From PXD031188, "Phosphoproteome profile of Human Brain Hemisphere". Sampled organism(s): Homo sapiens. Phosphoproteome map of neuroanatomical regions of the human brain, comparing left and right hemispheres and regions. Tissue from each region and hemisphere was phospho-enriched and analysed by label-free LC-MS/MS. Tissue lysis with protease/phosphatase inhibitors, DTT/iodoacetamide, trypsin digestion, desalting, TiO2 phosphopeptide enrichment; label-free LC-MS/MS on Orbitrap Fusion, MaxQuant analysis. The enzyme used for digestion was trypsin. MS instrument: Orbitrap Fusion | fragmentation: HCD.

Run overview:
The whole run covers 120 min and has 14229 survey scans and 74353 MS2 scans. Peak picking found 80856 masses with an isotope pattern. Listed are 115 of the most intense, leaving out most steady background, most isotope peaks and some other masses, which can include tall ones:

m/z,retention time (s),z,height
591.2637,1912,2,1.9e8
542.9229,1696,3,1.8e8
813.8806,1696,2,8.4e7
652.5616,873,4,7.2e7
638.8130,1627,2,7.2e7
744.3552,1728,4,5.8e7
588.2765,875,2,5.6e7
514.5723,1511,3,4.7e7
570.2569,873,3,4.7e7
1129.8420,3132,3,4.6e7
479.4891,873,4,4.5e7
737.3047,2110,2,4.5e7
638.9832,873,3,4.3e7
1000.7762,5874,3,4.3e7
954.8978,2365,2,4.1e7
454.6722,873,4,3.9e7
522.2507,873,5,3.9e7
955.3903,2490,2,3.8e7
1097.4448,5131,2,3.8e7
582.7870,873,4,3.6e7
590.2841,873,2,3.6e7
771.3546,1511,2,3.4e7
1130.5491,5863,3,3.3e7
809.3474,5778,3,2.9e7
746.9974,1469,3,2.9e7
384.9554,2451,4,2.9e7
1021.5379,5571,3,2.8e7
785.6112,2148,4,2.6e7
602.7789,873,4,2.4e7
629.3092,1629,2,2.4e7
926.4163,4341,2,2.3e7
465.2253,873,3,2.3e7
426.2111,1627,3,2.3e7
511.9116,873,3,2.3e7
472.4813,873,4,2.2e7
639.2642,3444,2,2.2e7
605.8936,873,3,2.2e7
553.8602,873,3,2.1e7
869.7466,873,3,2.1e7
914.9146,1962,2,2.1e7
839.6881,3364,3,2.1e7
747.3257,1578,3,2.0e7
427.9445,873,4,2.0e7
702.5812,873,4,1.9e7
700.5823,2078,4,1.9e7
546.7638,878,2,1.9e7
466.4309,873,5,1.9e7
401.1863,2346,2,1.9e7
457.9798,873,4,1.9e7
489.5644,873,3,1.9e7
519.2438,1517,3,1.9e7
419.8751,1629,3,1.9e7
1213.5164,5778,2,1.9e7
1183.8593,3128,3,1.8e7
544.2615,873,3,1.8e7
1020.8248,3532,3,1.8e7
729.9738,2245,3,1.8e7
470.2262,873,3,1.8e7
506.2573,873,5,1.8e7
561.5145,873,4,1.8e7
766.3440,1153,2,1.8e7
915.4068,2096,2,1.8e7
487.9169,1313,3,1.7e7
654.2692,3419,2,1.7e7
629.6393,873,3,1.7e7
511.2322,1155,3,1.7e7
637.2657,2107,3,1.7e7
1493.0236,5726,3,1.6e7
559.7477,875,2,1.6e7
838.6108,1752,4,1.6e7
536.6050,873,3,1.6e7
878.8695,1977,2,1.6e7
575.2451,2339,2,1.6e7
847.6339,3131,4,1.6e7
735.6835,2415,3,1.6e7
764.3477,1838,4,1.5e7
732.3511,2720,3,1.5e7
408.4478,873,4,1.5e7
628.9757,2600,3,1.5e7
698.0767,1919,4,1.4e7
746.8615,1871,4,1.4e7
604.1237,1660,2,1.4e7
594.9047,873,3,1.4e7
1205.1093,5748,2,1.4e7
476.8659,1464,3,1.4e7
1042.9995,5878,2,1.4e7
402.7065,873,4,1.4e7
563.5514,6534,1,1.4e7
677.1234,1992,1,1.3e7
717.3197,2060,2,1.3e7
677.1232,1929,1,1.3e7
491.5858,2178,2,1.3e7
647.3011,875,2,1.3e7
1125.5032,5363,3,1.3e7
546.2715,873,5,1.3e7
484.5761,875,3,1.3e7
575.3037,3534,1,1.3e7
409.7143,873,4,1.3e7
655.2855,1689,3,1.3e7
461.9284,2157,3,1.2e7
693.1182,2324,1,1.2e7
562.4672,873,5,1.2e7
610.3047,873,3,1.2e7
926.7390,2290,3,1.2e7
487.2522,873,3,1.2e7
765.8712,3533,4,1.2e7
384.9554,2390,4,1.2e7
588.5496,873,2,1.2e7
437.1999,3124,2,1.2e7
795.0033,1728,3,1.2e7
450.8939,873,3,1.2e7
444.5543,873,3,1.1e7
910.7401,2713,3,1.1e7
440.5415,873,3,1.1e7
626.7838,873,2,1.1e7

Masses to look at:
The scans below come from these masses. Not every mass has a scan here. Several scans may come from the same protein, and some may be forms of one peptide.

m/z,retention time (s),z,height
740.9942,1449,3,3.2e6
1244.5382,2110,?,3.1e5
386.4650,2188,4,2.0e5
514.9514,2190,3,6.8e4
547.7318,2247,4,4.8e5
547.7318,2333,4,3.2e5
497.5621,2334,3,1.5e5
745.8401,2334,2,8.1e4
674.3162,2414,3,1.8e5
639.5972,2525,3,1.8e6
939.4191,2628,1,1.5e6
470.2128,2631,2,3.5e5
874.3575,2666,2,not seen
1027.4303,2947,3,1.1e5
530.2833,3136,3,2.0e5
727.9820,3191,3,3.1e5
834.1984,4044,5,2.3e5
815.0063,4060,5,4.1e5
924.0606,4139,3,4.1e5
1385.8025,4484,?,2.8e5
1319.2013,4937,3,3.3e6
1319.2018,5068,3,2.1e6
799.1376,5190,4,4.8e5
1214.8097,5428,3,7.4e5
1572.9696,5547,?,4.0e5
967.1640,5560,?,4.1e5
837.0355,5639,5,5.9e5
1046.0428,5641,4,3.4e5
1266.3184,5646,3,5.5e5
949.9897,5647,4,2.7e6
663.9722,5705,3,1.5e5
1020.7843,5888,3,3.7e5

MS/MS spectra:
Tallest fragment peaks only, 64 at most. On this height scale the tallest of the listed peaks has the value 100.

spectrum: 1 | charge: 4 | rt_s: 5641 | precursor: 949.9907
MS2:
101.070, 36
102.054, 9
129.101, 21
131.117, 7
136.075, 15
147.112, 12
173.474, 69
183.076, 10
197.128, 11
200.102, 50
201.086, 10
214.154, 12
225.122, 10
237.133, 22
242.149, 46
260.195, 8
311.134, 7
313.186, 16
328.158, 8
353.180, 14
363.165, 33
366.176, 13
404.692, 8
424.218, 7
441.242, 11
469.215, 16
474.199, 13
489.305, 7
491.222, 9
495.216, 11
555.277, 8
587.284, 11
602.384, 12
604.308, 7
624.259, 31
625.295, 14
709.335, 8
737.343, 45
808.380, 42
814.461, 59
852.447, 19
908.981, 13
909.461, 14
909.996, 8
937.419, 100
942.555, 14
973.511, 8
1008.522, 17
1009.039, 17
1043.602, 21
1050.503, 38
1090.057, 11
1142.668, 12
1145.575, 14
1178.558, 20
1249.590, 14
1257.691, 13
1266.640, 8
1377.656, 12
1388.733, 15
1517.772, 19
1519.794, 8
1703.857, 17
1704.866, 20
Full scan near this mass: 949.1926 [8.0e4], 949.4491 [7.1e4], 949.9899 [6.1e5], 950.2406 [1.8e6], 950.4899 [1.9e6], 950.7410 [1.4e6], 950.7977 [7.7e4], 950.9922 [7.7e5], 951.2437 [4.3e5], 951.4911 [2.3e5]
Explained peaks:
147.112,y1 +K
260.195,y2 +L
489.305,y5 +SAA
602.384,y6 +L
814.461,y8 +PD
942.555,y9 +K
1043.602,y10 +T
1142.668,y11 +V
1257.691,y12 +D
1388.733,y13 +M
1517.772,y14 +E
1703.857,y16 +SV
852.447,y16++
908.981,y17++ +I
1008.522,y19++ +AQ
1090.057,y20++ +Y
237.133,b2 +VH
366.176,b3 +E
495.216,b4 +E
624.259,b5 +E
737.343,b6 +I
808.380,b7 +A
404.692,b7++
937.419,b8 +E
469.215,b8++
1050.503,b9 +L
1178.558,b10 +Q
1249.590,b11 +A
625.295,b11++
1377.656,b12 +Q
129.101,y1-H2O
1145.575,y21-NH3++
183.076,internal AE-H2O
200.102,internal QA
201.086,internal AE
214.154,internal LQ-CO
242.149,internal LQ
313.186,internal LQA
328.158,internal QAQ
363.165,internal QYA
441.242,internal LQAQ
491.222,internal QYAQ
555.277,internal PDLSAA
101.070,immonium Q
102.054,immonium E
136.075,immonium Y
1704.866,y16 iso1
Proposed peptide: VHEEEIAELQAQIQYAQISVEMDVTKPDLSAALK (99%)
From: Neurofilament light polypeptide (NEFL, P07196)

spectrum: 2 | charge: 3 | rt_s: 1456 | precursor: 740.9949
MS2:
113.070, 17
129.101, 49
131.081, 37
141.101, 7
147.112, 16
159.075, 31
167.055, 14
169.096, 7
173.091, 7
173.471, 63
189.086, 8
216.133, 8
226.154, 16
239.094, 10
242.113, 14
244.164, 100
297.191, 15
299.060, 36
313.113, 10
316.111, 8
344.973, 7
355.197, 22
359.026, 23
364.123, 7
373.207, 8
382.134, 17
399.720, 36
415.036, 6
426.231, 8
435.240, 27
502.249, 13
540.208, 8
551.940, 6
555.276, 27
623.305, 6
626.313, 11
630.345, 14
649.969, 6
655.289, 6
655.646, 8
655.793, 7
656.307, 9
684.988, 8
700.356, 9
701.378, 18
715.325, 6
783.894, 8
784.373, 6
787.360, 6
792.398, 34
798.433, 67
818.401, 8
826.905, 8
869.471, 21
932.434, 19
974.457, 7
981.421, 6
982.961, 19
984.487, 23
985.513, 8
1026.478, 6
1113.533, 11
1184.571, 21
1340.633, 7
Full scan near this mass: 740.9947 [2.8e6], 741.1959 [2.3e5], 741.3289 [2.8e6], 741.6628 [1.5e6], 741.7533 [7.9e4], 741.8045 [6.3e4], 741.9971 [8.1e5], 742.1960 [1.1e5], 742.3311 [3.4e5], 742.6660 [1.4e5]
Explained peaks:
147.112,y1 +K
630.345,y5
216.133,b2 +KS
700.356,b6
129.101,y1-H2O
985.513,y9-H3PO4
784.373,b7-NH3
1184.571,b12-H3PO4
Proposed peptide: KSC(+57.02)QPVTLS(+79.97)GSGT(+79.97)QEPEKK (25%) / KSC(+57.02)QPVTLSGS(+79.97)GT(+79.97)QEPEKK (25%) / KSC(+57.02)QPVTLS(+79.97)GS(+79.97)GTQEPEKK (20%) / KSC(+57.02)QPVT(+79.97)LS(+79.97)GSGTQEPEKK (10%)
Positional isomers that this scan does not fully resolve.
From: FYVE, RhoGEF and PH domain-containing protein 2 (FGD2, Q7Z6J4), if the peptide is right

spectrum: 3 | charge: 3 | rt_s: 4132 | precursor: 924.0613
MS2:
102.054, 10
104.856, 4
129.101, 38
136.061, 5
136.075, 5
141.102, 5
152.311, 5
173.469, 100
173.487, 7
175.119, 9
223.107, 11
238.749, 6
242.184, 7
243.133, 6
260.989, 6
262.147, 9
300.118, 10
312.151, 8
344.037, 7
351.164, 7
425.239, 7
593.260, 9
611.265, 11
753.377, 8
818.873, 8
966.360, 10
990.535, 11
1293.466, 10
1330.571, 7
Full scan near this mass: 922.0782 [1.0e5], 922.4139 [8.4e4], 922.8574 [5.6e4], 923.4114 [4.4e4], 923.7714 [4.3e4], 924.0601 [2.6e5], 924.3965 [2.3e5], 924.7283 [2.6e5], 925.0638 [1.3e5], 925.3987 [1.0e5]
Explained peaks:
175.119,y1 +R
262.147,y2 +S
593.260,y5 +AEM
966.360,y8 +DEE
242.184,b2 +KL
753.377,b7
1293.466,y11-H3PO4
102.054,immonium E
Proposed peptide: KLPSDPDVLEGEVT(+79.97)DEDEEAEMSR (70%) / KLPS(+79.97)DPDVLEGEVTDEDEEAEMSR (10%) / KLPSDPDVLEGEVTDEDEEAEMS(+79.97)R (10%)
Positional isomers that this scan does not fully resolve.
From: Inactive phospholipase C-like protein 1 (PLCL1, Q15111)

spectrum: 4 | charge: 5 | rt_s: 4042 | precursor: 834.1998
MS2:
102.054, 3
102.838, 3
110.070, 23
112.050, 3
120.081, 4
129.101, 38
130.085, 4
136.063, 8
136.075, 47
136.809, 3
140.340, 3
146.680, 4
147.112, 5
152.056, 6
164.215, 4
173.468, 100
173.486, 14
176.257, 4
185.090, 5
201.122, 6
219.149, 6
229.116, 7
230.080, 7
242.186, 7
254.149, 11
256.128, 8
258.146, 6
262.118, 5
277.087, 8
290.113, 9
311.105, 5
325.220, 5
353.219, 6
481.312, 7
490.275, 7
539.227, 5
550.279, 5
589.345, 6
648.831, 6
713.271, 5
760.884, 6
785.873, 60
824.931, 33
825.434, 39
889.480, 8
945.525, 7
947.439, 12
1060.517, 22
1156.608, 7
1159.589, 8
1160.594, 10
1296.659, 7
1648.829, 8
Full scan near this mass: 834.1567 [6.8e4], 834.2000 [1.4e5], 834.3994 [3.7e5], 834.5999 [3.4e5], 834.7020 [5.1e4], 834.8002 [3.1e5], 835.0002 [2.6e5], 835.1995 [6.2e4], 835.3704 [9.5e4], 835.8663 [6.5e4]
Explained peaks:
147.112,y1 +K
947.439,y8
1060.517,y9 +I
1159.589,y10 +V
1296.659,y11 +H
648.831,y11++
824.931,y15++
945.525,y17++ +LK
129.101,y1-H2O
130.085,y1-NH3
258.146,y2-H2O
290.113,b3-H3PO4
254.149,internal PGV
353.219,internal PGVV
490.275,internal PGVVH
589.345,internal PGVVHV
102.054,immonium E
110.070,immonium H
136.075,immonium Y
825.434,y15++ iso1
1160.594,y10 iso1
Proposed peptide: GS(+79.97)YM(+15.99)EVEDNRSQVETDDLILKPGVVHVIDVDRGEEK (25%) / GSYM(+15.99)EVEDNRS(+79.97)QVETDDLILKPGVVHVIDVDRGEEK (20%) / GSYM(+15.99)EVEDNRSQVET(+79.97)DDLILKPGVVHVIDVDRGEEK (10%)
Positional isomers that this scan does not fully resolve.
From: Aquaporin-4 (AQP4, P55087), if the peptide is right

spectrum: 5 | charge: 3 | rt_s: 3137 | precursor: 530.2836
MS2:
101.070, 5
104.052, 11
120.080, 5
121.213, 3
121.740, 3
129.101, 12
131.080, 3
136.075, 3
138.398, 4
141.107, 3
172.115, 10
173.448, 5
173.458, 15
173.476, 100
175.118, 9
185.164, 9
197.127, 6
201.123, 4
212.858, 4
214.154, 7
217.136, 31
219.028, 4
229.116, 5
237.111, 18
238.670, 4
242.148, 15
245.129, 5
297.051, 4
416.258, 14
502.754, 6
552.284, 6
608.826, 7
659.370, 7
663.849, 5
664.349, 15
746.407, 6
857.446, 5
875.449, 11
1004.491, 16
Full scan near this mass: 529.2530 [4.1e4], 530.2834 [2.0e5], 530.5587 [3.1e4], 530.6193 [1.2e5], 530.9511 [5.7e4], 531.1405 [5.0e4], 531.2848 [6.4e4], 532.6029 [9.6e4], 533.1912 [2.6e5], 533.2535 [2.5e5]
Explained peaks:
175.118,y1 +R
416.258,y4 +AGI
659.370,y6 +KD
746.407,y7 +S
875.449,y8 +E
1004.491,y9 +E
502.754,y9++
552.284,y10++ +V
608.826,y11++ +L
245.129,b2 +ML
857.446,y8-H2O
663.849,y12-H2O++
664.349,y12-NH3++
217.136,a2
242.148,internal AGI
101.070,immonium Q
104.052,immonium M
Proposed peptide: MLQLVEESKDAGIR (99%)
From: Synaptosomal-associated protein 25 (SNAP25, P60880)

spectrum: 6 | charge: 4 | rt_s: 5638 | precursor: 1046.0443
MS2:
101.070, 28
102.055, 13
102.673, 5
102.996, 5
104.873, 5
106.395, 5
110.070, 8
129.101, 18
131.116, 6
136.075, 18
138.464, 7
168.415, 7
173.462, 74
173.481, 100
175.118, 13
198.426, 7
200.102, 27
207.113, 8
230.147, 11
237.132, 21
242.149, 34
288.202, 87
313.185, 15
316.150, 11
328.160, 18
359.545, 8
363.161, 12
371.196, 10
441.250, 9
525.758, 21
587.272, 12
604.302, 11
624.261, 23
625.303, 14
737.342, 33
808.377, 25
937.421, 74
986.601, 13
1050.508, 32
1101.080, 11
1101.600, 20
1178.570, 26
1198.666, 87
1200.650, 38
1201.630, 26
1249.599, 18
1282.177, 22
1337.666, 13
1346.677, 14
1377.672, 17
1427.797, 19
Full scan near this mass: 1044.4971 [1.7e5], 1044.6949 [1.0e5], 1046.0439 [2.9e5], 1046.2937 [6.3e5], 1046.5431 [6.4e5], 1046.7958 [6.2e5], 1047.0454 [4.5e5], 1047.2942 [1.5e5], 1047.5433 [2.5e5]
Compared with scan 1, this peptide measures about 384.21 Da heavier. Shared peaks include scan 1's b6, b7, b8, b9, b10, b11, b11++ and b12. Shifted by that mass, divided by the ion's charge: that scan's y6 to 986.601 (y9 here), y8 to 1198.666 (y11 here), y10 to 1427.797 (y13 here), y17++ to 1101.080 (y20++ here), y19++ to 1200.650 (y22++ here).
Explained peaks:
175.118,y1 +R
288.202,y2 +I
986.601,y9
1101.600,y10 +D
1198.666,y11 +P
1427.797,y13 +TK
1101.080,y20++
1200.650,y22++ +AQ
1282.177,y23++ +Y
237.132,b2 +VH
624.261,b5 +EEE
737.342,b6 +I
808.377,b7 +A
937.421,b8 +E
1050.508,b9 +L
525.758,b9++
1178.570,b10 +Q
1249.599,b11 +A
625.303,b11++
1377.672,b12 +Q
1337.666,y24-NH3++
200.102,internal QA
230.147,internal TK
242.149,internal LQ
313.185,internal LQA
316.150,internal SVE
328.160,internal QAQ
101.070,immonium Q
102.055,immonium E
110.070,immonium H
136.075,immonium Y
Proposed peptide: VHEEEIAELQAQIQYAQISVEMDVTKPDLSAALKDIR (90%)
From: Neurofilament light polypeptide (NEFL, P07196)

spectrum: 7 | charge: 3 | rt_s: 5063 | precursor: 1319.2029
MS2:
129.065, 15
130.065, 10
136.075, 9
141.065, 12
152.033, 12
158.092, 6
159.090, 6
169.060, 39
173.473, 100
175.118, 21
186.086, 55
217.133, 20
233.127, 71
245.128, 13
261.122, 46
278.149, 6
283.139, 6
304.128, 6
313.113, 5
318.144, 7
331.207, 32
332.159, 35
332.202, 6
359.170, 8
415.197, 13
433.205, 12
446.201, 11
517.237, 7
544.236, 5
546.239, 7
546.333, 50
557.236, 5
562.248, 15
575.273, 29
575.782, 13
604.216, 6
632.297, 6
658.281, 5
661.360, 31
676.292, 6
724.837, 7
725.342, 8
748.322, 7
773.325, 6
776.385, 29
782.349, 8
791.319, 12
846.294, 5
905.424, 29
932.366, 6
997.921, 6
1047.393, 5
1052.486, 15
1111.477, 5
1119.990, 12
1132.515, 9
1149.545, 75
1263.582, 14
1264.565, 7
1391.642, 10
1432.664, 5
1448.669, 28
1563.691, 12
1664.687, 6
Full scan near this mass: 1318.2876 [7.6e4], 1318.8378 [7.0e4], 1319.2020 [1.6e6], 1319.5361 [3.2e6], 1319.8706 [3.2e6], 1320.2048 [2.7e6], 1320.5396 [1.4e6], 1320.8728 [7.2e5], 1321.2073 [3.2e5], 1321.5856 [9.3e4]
Explained peaks:
175.118,y1 +R
331.207,y3 +GV
546.333,y5 +SK
661.360,y6 +D
776.385,y7 +D
905.424,y8 +E
1052.486,y9 +F
1149.545,y10 +P
575.273,y10++
1263.582,y11 +N
632.297,y11++
1391.642,y13 +GA
1448.669,y14 +G
724.837,y14++
1563.691,y15 +N(+0.98)
782.349,y15++
997.921,y20++
1119.990,y22++ +PF
186.086,b2 +GQ
283.139,b3 +P
446.201,b4 +Y
517.237,b5 +A
1132.515,y10-NH3
1111.477,y22-NH3++
169.060,b2-NH3
158.092,a2
129.065,internal GA
217.133,internal PF-CO
233.127,internal PY-CO
245.128,internal PF
261.122,internal PY
332.159,internal PYA
359.170,internal NPF
604.216,internal PFEDD
136.075,immonium Y
159.090,immonium W
725.342,y14++ iso1
Proposed peptide: GQPYAT(+79.97)EWSDDESGNPFGGSETN(+0.98)GGANPFEDDSKGVR (90%)
From: Protein kinase C and casein kinase substrate in neurons protein 1 (PACSIN1, Q9BY11)

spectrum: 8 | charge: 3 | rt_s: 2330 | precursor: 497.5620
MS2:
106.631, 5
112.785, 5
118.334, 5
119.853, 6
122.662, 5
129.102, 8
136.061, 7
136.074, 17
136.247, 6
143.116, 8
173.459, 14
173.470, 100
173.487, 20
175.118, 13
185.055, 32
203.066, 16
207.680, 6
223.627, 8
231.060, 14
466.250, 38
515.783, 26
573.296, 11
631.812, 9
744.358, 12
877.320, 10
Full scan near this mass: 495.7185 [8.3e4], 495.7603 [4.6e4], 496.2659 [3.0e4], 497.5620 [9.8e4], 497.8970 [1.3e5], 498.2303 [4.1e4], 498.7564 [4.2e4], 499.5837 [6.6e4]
Explained peaks:
175.118,y1 +R
223.627,y3++ +RD
466.250,y8++
515.783,y9++ +V
573.296,y10++ +D
231.060,b2 +DD
744.358,y6-NH3
203.066,a2
Proposed peptide: DDDDVAVTVDRDR (99%)
From: Syntaxin-1A (STX1A, Q16623)

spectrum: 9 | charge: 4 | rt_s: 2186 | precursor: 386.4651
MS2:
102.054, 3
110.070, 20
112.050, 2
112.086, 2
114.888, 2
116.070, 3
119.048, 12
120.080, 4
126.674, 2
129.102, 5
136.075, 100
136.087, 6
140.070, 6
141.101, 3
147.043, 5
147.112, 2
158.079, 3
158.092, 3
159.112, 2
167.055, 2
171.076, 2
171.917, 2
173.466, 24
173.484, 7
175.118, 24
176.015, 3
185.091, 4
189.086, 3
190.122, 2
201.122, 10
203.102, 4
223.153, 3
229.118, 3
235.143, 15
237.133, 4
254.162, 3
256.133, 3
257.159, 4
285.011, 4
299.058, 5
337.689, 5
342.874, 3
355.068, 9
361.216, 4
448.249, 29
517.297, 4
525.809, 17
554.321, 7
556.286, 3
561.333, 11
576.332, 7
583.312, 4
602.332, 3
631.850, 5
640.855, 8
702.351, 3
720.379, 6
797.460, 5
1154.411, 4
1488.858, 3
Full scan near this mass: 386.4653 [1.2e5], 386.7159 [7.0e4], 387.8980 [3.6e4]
Explained peaks:
175.118,y1 +R
361.216,y3 +SV
448.249,y4 +S
561.333,y5 +I
797.460,y7 +VH
525.809,y9++ +PR
576.332,y10++ +T
640.855,y11++ +E
158.092,y1-NH3
257.159,y2-NH3
517.297,y9-NH3++
631.850,y11-H2O++
235.143,a2
201.122,internal IS
229.118,internal VE
237.133,internal VH
254.162,internal PR
102.054,immonium E
110.070,immonium H
112.086,immonium R-NH3
136.075,immonium Y
Proposed peptide: YVETPRVHISSVR (99%)
From: Neurofilament light polypeptide (NEFL, P07196)

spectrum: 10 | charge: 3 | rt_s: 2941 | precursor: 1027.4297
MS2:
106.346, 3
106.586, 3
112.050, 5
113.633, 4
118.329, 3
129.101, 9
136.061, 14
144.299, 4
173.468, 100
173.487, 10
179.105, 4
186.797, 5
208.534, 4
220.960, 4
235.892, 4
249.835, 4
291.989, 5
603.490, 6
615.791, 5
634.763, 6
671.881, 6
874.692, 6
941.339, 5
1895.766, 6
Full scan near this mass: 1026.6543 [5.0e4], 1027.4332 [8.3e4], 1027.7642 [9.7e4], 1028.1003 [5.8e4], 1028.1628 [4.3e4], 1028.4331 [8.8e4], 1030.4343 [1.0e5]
Explained peaks: none made
Proposed peptide: unassigned

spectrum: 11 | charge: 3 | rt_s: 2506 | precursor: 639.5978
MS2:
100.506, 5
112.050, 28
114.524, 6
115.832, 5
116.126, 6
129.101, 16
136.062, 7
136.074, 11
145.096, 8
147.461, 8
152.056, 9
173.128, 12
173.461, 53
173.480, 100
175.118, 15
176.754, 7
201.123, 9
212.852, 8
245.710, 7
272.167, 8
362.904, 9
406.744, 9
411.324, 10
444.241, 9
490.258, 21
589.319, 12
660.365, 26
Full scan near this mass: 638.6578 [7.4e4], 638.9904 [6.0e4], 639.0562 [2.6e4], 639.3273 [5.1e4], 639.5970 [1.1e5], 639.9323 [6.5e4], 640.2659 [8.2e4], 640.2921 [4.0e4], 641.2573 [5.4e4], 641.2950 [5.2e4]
Explained peaks:
175.118,y1 +R
490.258,y4 +TVD
589.319,y5 +V
660.365,y6 +A
145.096,a2
Proposed peptide: TAKDS(+79.97)DDDDDVAVTVDR (60%) / T(+79.97)AKDSDDDDDVAVTVDR (30%)
Positional isomers that this scan does not fully resolve.
From: Syntaxin-1A (STX1A, Q16623)

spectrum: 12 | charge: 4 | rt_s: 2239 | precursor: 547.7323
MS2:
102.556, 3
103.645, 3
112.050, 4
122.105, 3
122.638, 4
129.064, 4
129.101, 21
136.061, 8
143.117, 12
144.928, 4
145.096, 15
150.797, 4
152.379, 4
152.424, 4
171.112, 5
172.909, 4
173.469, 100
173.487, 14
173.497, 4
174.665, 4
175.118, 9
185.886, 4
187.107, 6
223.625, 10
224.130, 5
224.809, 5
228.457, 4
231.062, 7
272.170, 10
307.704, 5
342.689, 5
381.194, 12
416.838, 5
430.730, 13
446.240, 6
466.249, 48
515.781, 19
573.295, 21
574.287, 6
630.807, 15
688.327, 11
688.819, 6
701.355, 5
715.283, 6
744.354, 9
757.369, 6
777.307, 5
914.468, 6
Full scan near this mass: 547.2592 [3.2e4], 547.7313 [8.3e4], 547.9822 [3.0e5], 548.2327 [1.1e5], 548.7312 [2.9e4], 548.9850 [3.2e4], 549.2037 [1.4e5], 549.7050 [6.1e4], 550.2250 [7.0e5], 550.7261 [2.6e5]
Compared with scan 8, the neutral mass is about 697.24 Da heavier. Recurring here: that scan's y1, y3++, y8++, y9++ and y10++.
Explained peaks:
175.118,y1 +R
446.240,y3 +RD
223.625,y3++
381.194,y6++ +TVD
430.730,y7++ +V
466.249,y8++ +A
515.781,y9++ +V
573.295,y10++ +D
630.807,y11++ +D
688.327,y12++ +D
744.354,y6-NH3
914.468,y8-NH3
715.283,b7-H3PO4
145.096,a2
143.117,internal VA-CO
171.112,internal VA
Proposed peptide: TAKDS(+79.97)DDDDDVAVTVDRDR (65%) / T(+79.97)AKDSDDDDDVAVTVDRDR (35%)
Positional isomers that this scan does not fully resolve.
From: Syntaxin-1A (STX1A, Q16623)

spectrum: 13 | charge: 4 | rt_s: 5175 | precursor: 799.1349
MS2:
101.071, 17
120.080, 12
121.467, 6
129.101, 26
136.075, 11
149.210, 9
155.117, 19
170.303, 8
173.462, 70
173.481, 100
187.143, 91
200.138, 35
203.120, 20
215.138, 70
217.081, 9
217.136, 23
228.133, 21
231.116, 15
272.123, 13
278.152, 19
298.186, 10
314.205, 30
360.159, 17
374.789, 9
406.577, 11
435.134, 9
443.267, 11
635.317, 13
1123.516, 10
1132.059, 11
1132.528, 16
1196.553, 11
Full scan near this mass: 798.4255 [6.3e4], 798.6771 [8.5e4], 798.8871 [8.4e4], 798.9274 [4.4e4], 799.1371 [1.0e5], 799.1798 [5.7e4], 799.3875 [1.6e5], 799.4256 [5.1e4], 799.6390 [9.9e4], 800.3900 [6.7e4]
Explained peaks:
278.152,y2 +MK
635.317,y5 +NKD
1123.516,y9
1132.528,y19++
1196.553,y20++ +Q
215.138,b2 +TL
314.205,b3 +V
129.101,y1-H2O
187.143,a2
360.159,internal MLD
101.071,immonium Q
Proposed peptide: TLVMLDEQGEQLERIEEGMDQ(+0.98)INKDMK (45%) / TLVMLDEQGEQ(+0.98)LERIEEGMDQINKDMK (25%) / TLVMLDEQGEQLERIEEGMDQIN(+0.98)KDMK (5%)
Positional isomers that this scan does not fully resolve.
From: Synaptosomal-associated protein 25 (SNAP25, P60880), if the peptide is right

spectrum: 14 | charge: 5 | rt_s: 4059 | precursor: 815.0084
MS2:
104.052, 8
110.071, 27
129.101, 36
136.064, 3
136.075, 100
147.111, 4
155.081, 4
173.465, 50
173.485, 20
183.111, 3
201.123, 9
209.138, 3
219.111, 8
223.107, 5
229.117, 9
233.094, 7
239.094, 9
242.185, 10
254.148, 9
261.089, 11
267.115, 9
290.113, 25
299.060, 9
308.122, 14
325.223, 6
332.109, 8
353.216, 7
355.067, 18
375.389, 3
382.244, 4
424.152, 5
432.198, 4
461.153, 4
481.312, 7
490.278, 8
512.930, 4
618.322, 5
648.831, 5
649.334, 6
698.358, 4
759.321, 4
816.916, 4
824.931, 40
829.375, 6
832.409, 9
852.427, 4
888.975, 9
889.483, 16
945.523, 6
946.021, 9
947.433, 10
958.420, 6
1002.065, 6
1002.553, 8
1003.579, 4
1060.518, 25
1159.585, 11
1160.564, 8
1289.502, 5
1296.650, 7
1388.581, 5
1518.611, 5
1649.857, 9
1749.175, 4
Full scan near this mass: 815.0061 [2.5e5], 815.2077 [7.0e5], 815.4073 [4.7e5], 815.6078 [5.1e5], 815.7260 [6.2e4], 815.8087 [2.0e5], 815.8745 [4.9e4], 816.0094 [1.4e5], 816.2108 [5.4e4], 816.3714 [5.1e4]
Explained peaks:
147.111,y1 +K
618.322,y5
832.409,y7 +VD
947.433,y8 +D
1060.518,y9 +I
1159.585,y10 +V
1296.650,y11 +H
648.831,y11++
698.358,y12++ +V
824.931,y15++ +PGV
888.975,y16++ +K
945.523,y17++ +L
1002.065,y18++ +I
308.122,b3 +GSY
129.101,y1-H2O
290.113,b3-H2O
155.081,internal PG
201.123,internal EV-CO
229.117,internal EV
233.094,internal ME-CO
242.185,internal LK
254.148,internal PGV
261.089,internal ME
332.109,internal TDD
353.216,internal PGVV
382.244,internal KPGV
424.152,internal YME
104.052,immonium M
110.071,immonium H
136.075,immonium Y
649.334,y11++ iso1
889.483,y16++ iso1
946.021,y17++ iso1
Proposed peptide: GSYMEVEDNRSQVETDDLILKPGVVHVIDVDRGEEK (90%)
From: Aquaporin-4 (AQP4, P55087)

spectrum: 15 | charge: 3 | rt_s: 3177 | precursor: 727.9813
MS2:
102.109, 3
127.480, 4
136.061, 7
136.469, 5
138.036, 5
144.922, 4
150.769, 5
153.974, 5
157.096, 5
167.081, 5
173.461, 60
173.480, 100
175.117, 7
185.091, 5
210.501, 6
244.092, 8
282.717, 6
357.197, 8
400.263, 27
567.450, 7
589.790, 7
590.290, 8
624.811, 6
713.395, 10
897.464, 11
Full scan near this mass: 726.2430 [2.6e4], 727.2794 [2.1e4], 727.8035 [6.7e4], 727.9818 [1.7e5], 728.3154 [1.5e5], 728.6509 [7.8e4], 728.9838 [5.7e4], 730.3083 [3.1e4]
Explained peaks:
175.117,y1 +R
400.263,y3 +PK
713.395,y6 +PTD
357.197,y6++
897.464,y8 +PS
Proposed peptide: MGPSSSPIPS(+79.97)PS(+79.97)PSPTDPKR (15%) / MGPSSS(+79.97)PIPSPS(+79.97)PSPTDPKR (10%) / MGPSSS(+79.97)PIPS(+79.97)PSPSPTDPKR (10%)
Positional isomers that this scan does not fully resolve.
From: Protein kinase C gamma type (PRKCG, P05129), if the peptide is right

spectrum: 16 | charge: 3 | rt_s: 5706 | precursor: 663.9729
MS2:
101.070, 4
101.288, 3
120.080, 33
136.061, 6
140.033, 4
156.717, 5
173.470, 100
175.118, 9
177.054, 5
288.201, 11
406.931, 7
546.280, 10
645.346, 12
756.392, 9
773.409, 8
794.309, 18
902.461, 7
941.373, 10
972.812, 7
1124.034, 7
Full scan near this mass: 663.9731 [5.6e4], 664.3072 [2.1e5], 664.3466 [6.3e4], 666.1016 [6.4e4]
Explained peaks:
175.118,y1 +R
288.201,y2 +I
546.280,y4 +EE
645.346,y5 +V
773.409,y6 +Q
902.461,y7 +E
794.309,b6
941.373,b7 +F
756.392,y6-NH3
101.070,immonium Q
120.080,immonium F
Proposed peptide: DRFMDEFFEQVEEIR (99%)
From: Syntaxin-1A (STX1A, Q16623)

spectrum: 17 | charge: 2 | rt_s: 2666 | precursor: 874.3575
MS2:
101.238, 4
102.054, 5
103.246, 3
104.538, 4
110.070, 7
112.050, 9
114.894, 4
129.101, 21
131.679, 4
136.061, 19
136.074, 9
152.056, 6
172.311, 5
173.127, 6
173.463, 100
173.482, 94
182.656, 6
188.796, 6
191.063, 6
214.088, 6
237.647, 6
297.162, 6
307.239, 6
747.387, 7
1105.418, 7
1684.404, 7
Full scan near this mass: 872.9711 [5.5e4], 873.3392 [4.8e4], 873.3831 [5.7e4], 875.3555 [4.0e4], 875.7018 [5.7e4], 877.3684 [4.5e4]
Explained peaks: none made
Proposed peptide: no peptide assigned

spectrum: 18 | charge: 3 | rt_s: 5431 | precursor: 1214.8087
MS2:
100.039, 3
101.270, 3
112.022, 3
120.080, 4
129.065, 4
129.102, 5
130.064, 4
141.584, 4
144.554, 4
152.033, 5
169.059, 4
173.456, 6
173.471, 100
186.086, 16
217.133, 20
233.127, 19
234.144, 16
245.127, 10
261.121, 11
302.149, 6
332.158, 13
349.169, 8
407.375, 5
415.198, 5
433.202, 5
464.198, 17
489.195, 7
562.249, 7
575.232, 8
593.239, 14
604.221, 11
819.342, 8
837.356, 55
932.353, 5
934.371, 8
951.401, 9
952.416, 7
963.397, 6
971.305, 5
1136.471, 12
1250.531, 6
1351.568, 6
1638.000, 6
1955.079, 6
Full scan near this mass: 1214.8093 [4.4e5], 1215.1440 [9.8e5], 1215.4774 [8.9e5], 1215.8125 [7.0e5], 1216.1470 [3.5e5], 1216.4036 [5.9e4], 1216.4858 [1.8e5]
Explained peaks:
234.144,y2 +SK
349.169,y3 +D
464.198,y4 +D
593.239,y5 +E
837.356,y7 +PF
951.401,y8 +N
1136.471,y11 +GGA
1250.531,y12 +N
1351.568,y13 +T
963.397,y19++
186.086,b2 +GQ
129.102,y1-H2O
575.232,y5-H2O
819.342,y7-H2O
934.371,y8-NH3
169.059,b2-NH3
129.065,internal GA
217.133,internal PF-CO
233.127,internal PY-CO
245.127,internal PF
261.121,internal PY
302.149,internal PFG
332.158,internal PYA
489.195,internal PFED
562.249,internal PYATE
604.221,internal PFEDD
120.080,immonium F
Proposed peptide: GQPYATEWS(+79.97)DDESGNPFGGSETNGGANPFEDDSK (30%) / GQPYAT(+79.97)EWSDDESGNPFGGSETNGGANPFEDDSK (25%) / GQPYATEWSDDES(+79.97)GNPFGGSETNGGANPFEDDSK (20%) / GQPY(+79.97)ATEWSDDESGNPFGGSETNGGANPFEDDSK (5%)
Positional isomers that this scan does not fully resolve.
From: Protein kinase C and casein kinase substrate in neurons protein 1 (PACSIN1, Q9BY11)

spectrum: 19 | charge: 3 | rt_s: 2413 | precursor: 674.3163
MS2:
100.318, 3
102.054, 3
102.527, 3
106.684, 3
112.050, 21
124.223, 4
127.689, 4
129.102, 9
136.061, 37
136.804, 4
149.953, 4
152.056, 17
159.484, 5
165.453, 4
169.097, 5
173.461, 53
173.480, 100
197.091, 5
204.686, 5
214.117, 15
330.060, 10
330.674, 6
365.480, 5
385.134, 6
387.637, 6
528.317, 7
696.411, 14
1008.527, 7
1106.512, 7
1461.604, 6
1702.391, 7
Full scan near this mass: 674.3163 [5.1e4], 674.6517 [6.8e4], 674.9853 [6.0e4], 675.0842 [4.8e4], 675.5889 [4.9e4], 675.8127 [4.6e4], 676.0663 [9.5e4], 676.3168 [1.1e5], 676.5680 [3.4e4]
Explained peaks:
528.317,y5
696.411,y7 +PA
1106.512,y10 +ENS(+79.97)
214.117,b2 +VN
129.102,y1-H2O
1008.527,y10-H3PO4
197.091,b2-NH3
102.054,immonium E
Proposed peptide: VNLEESSGVENS(+79.97)PAGARPK (55%)
From: Sec1 family domain-containing protein 1 (SCFD1, Q8WVM8), if the peptide is right

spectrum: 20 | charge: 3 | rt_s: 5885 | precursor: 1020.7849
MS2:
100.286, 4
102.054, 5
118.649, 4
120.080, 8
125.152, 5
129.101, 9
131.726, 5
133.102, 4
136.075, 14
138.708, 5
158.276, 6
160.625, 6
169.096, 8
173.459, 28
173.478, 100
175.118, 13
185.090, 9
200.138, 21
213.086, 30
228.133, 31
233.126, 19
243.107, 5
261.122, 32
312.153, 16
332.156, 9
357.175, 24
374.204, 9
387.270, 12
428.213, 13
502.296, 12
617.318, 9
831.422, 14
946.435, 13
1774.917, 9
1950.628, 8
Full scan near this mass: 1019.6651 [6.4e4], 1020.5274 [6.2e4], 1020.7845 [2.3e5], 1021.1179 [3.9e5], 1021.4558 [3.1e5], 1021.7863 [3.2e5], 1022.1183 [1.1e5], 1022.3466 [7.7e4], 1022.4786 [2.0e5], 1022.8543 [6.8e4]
Explained peaks:
175.118,y1 +R
387.270,y3 +VL
502.296,y4 +D
617.318,y5 +D
831.422,y7 +VD
946.435,y8 +D
228.133,b2 +NL
357.175,b3 +E
428.213,b4 +A
200.138,a2
312.153,internal PDV
332.156,internal APY
374.204,internal PYI
102.054,immonium E
120.080,immonium F
136.075,immonium Y
Proposed peptide: NLEAPYIPDVSS(+79.97)PSDTSNFDVDDDVLR (40%) / NLEAPYIPDVSSPSDTS(+79.97)NFDVDDDVLR (15%) / NLEAPYIPDVS(+79.97)SPSDTSNFDVDDDVLR (10%) / NLEAPYIPDVSSPS(+79.97)DTSNFDVDDDVLR (10%)
Positional isomers that this scan does not fully resolve.
From: Serine/threonine-protein kinase MRCK beta (CDC42BPB, Q9Y5S2), if the peptide is right

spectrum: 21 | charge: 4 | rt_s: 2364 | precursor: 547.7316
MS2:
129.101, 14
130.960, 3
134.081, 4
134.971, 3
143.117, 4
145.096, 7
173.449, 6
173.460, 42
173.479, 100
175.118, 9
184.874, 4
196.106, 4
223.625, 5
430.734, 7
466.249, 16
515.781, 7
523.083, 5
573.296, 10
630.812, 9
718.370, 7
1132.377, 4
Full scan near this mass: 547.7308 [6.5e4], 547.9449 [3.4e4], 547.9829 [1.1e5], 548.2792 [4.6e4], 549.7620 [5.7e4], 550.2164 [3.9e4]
Relative to scan 8, this peptide measures about 697.23 Da heavier. The two peak together, so the shorter may have broken off the longer in the ion source. The peaks in common include that scan's y1, y3++, y8++, y9++ and y10++.
Explained peaks:
175.118,y1 +R
223.625,y3++ +RD
430.734,y7++
466.249,y8++ +A
515.781,y9++ +V
573.296,y10++ +D
630.812,y11++ +D
145.096,a2
Proposed peptide: TAKDS(+79.97)DDDDDVAVTVDRDR (60%) / T(+79.97)AKDSDDDDDVAVTVDRDR (30%)
Positional isomers that this scan does not fully resolve.
From: Syntaxin-1A (STX1A, Q16623)

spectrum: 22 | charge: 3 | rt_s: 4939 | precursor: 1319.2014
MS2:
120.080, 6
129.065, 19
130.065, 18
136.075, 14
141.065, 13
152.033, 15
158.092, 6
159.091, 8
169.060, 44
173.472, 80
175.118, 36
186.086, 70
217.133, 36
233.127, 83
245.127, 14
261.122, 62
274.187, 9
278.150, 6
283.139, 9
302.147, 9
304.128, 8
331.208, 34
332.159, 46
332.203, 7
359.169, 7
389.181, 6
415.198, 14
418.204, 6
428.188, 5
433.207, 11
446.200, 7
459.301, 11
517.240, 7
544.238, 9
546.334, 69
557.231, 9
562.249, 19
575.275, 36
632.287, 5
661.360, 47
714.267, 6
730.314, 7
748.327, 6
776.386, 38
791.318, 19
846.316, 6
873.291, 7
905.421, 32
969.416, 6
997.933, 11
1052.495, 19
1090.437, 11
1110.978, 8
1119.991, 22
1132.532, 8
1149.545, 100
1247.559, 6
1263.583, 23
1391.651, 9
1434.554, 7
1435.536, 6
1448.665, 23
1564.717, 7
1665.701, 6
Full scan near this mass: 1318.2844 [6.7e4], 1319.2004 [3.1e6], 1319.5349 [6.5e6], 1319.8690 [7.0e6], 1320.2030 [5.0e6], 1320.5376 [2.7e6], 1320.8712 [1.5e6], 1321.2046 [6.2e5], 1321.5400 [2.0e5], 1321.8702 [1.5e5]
The same precursor as scan 7, but 2 min earlier. A modification may sit on another residue here, which would move the fragments between the two sites. Recurring here: scan 7's y7, y8, y9, y10, y10++, y11, y13 and y14.
Explained peaks:
175.118,y1 +R
274.187,y2 +V
331.208,y3 +G
459.301,y4 +K
546.334,y5 +S
661.360,y6 +D
776.386,y7 +D
905.421,y8 +E
1052.495,y9 +F
1149.545,y10 +P
575.275,y10++
1263.583,y11 +N
1391.651,y13 +GA
1448.665,y14 +G
186.086,b2 +GQ
283.139,b3 +P
446.200,b4 +Y
517.240,b5 +A
1132.532,y10-NH3
1110.978,y22-H3PO4++
169.060,b2-NH3
428.188,b4-H2O
158.092,a2
418.204,a4
129.065,internal GA
217.133,internal PF-CO
233.127,internal PY-CO
245.127,internal PF
261.122,internal PY
302.147,internal PFG
332.159,internal PYA
359.169,internal NPF
389.181,internal QPY
433.207,internal PYAT
562.249,internal PYATE
748.327,internal PYATEW
120.080,immonium F
136.075,immonium Y
159.091,immonium W
Proposed peptide: GQPYATEWSDDESGNPFGGS(+79.97)ETN(+0.98)GGANPFEDDSKGVR (70%) / GQPYATEWSDDESGN(+0.98)PFGGS(+79.97)ETNGGANPFEDDSKGVR (10%)
From: Protein kinase C and casein kinase substrate in neurons protein 1 (PACSIN1, Q9BY11), if the peptide is right

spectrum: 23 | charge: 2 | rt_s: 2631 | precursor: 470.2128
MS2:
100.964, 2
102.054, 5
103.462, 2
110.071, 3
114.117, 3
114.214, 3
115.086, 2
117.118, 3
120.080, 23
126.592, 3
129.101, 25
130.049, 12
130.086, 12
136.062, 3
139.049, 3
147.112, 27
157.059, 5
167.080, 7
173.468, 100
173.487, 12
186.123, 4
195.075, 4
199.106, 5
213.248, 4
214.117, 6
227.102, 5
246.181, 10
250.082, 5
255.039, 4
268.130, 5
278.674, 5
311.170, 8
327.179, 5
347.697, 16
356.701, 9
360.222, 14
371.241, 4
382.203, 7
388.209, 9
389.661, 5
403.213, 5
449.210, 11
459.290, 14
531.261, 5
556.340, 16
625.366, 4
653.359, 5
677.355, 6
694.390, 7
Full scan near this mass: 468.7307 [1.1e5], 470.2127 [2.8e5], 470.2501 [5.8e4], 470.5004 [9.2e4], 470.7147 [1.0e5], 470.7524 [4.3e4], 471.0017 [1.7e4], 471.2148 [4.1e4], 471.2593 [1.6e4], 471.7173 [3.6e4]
Explained peaks:
147.112,y1 +K
246.181,y2 +V
360.222,y3 +N
459.290,y4 +V
556.340,y5 +P
278.674,y5++
130.049,b1 +(+42.01)-S
129.101,y1-H2O
130.086,y1-NH3
625.366,y6-H3PO4
356.701,y7-H3PO4++
102.054,a1
311.170,internal PVN
Proposed peptide: (+42.01)-SSS(+79.97)PVNVK (85%)
From: Heterogeneous nuclear ribonucleoprotein U (HNRNPU, Q00839)

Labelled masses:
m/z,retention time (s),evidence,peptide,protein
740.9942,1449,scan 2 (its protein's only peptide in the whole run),KSC(+57.02)QPVTLS(+79.97)GSGT(+79.97)QEPEKK (only a guess),"FGD2, if the peptide is right (rests on one peptide)"
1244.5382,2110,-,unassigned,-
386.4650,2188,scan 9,YVETPRVHISSVR,NEFL
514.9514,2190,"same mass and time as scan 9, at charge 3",YVETPRVHISSVR,NEFL
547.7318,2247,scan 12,TAKDS(+79.97)DDDDDVAVTVDRDR (site uncertain),STX1A
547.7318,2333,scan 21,TAKDS(+79.97)DDDDDVAVTVDRDR (site uncertain),STX1A
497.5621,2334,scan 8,DDDDVAVTVDRDR,STX1A
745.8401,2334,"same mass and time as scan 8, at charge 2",DDDDVAVTVDRDR,STX1A
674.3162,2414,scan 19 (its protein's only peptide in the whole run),VNLEESSGVENS(+79.97)PAGARPK (uncertain),"SCFD1, if the peptide is right (rests on one peptide)"
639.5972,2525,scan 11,TAKDS(+79.97)DDDDDVAVTVDR (site uncertain),STX1A
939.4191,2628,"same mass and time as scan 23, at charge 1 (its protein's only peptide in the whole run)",(+42.01)-SSS(+79.97)PVNVK,HNRNPU (rests on one peptide)
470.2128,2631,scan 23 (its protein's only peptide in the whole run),(+42.01)-SSS(+79.97)PVNVK,HNRNPU (rests on one peptide)
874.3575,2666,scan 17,unassigned,-
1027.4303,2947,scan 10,unassigned,-
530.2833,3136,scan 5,MLQLVEESKDAGIR,SNAP25
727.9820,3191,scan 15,MGPSSSPIPS(+79.97)PS(+79.97)PSPTDPKR (only a guess),"PRKCG, if the peptide is right"
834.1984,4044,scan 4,GS(+79.97)YM(+15.99)EVEDNRSQVETDDLILKPGVVHVIDVDRGEEK (only a guess),"AQP4, if the peptide is right"
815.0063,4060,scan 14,GSYMEVEDNRSQVETDDLILKPGVVHVIDVDRGEEK,AQP4
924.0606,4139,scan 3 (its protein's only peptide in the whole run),KLPSDPDVLEGEVT(+79.97)DEDEEAEMSR (site uncertain),PLCL1 (rests on one peptide)
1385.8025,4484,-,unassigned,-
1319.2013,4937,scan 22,GQPYATEWSDDESGNPFGGS(+79.97)ETN(+0.98)GGANPFEDDSKGVR (uncertain),"PACSIN1, if the peptide is right"
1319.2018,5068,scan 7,GQPYAT(+79.97)EWSDDESGNPFGGSETN(+0.98)GGANPFEDDSKGVR,PACSIN1
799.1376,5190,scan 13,TLVMLDEQGEQLERIEEGMDQ(+0.98)INKDMK (only a guess),"SNAP25, if the peptide is right"
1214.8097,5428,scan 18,GQPYATEWS(+79.97)DDESGNPFGGSETNGGANPFEDDSK (site uncertain),PACSIN1
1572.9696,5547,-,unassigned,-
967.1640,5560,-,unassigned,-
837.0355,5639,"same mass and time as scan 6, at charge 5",VHEEEIAELQAQIQYAQISVEMDVTKPDLSAALKDIR,NEFL
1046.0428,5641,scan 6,VHEEEIAELQAQIQYAQISVEMDVTKPDLSAALKDIR,NEFL
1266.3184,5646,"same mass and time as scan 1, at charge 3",VHEEEIAELQAQIQYAQISVEMDVTKPDLSAALK,NEFL
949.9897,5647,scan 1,VHEEEIAELQAQIQYAQISVEMDVTKPDLSAALK,NEFL
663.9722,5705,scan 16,DRFMDEFFEQVEEIR,STX1A
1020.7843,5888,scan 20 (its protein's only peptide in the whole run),NLEAPYIPDVSS(+79.97)PSDTSNFDVDDDVLR (only a guess),"CDC42BPB, if the peptide is right (rests on one peptide)"

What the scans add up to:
- Scans 1, 6 and 9: 3 peptides of Neurofilament light polypeptide (NEFL, P07196). These scans cover residues 18-30 and 226-262 of its 543 residues.
- Scans 7 and 18: 2 peptides of Protein kinase C and casein kinase substrate in neurons protein 1 (PACSIN1, Q9BY11). These scans cover residues 353-389 of its 444 residues. Scan 22 may belong here too.
- Scans 8, 11, 12, 16 and 21: 4 peptides of Syntaxin-1A (STX1A, Q16623). These scans cover residues 10-41 of its 288 residues.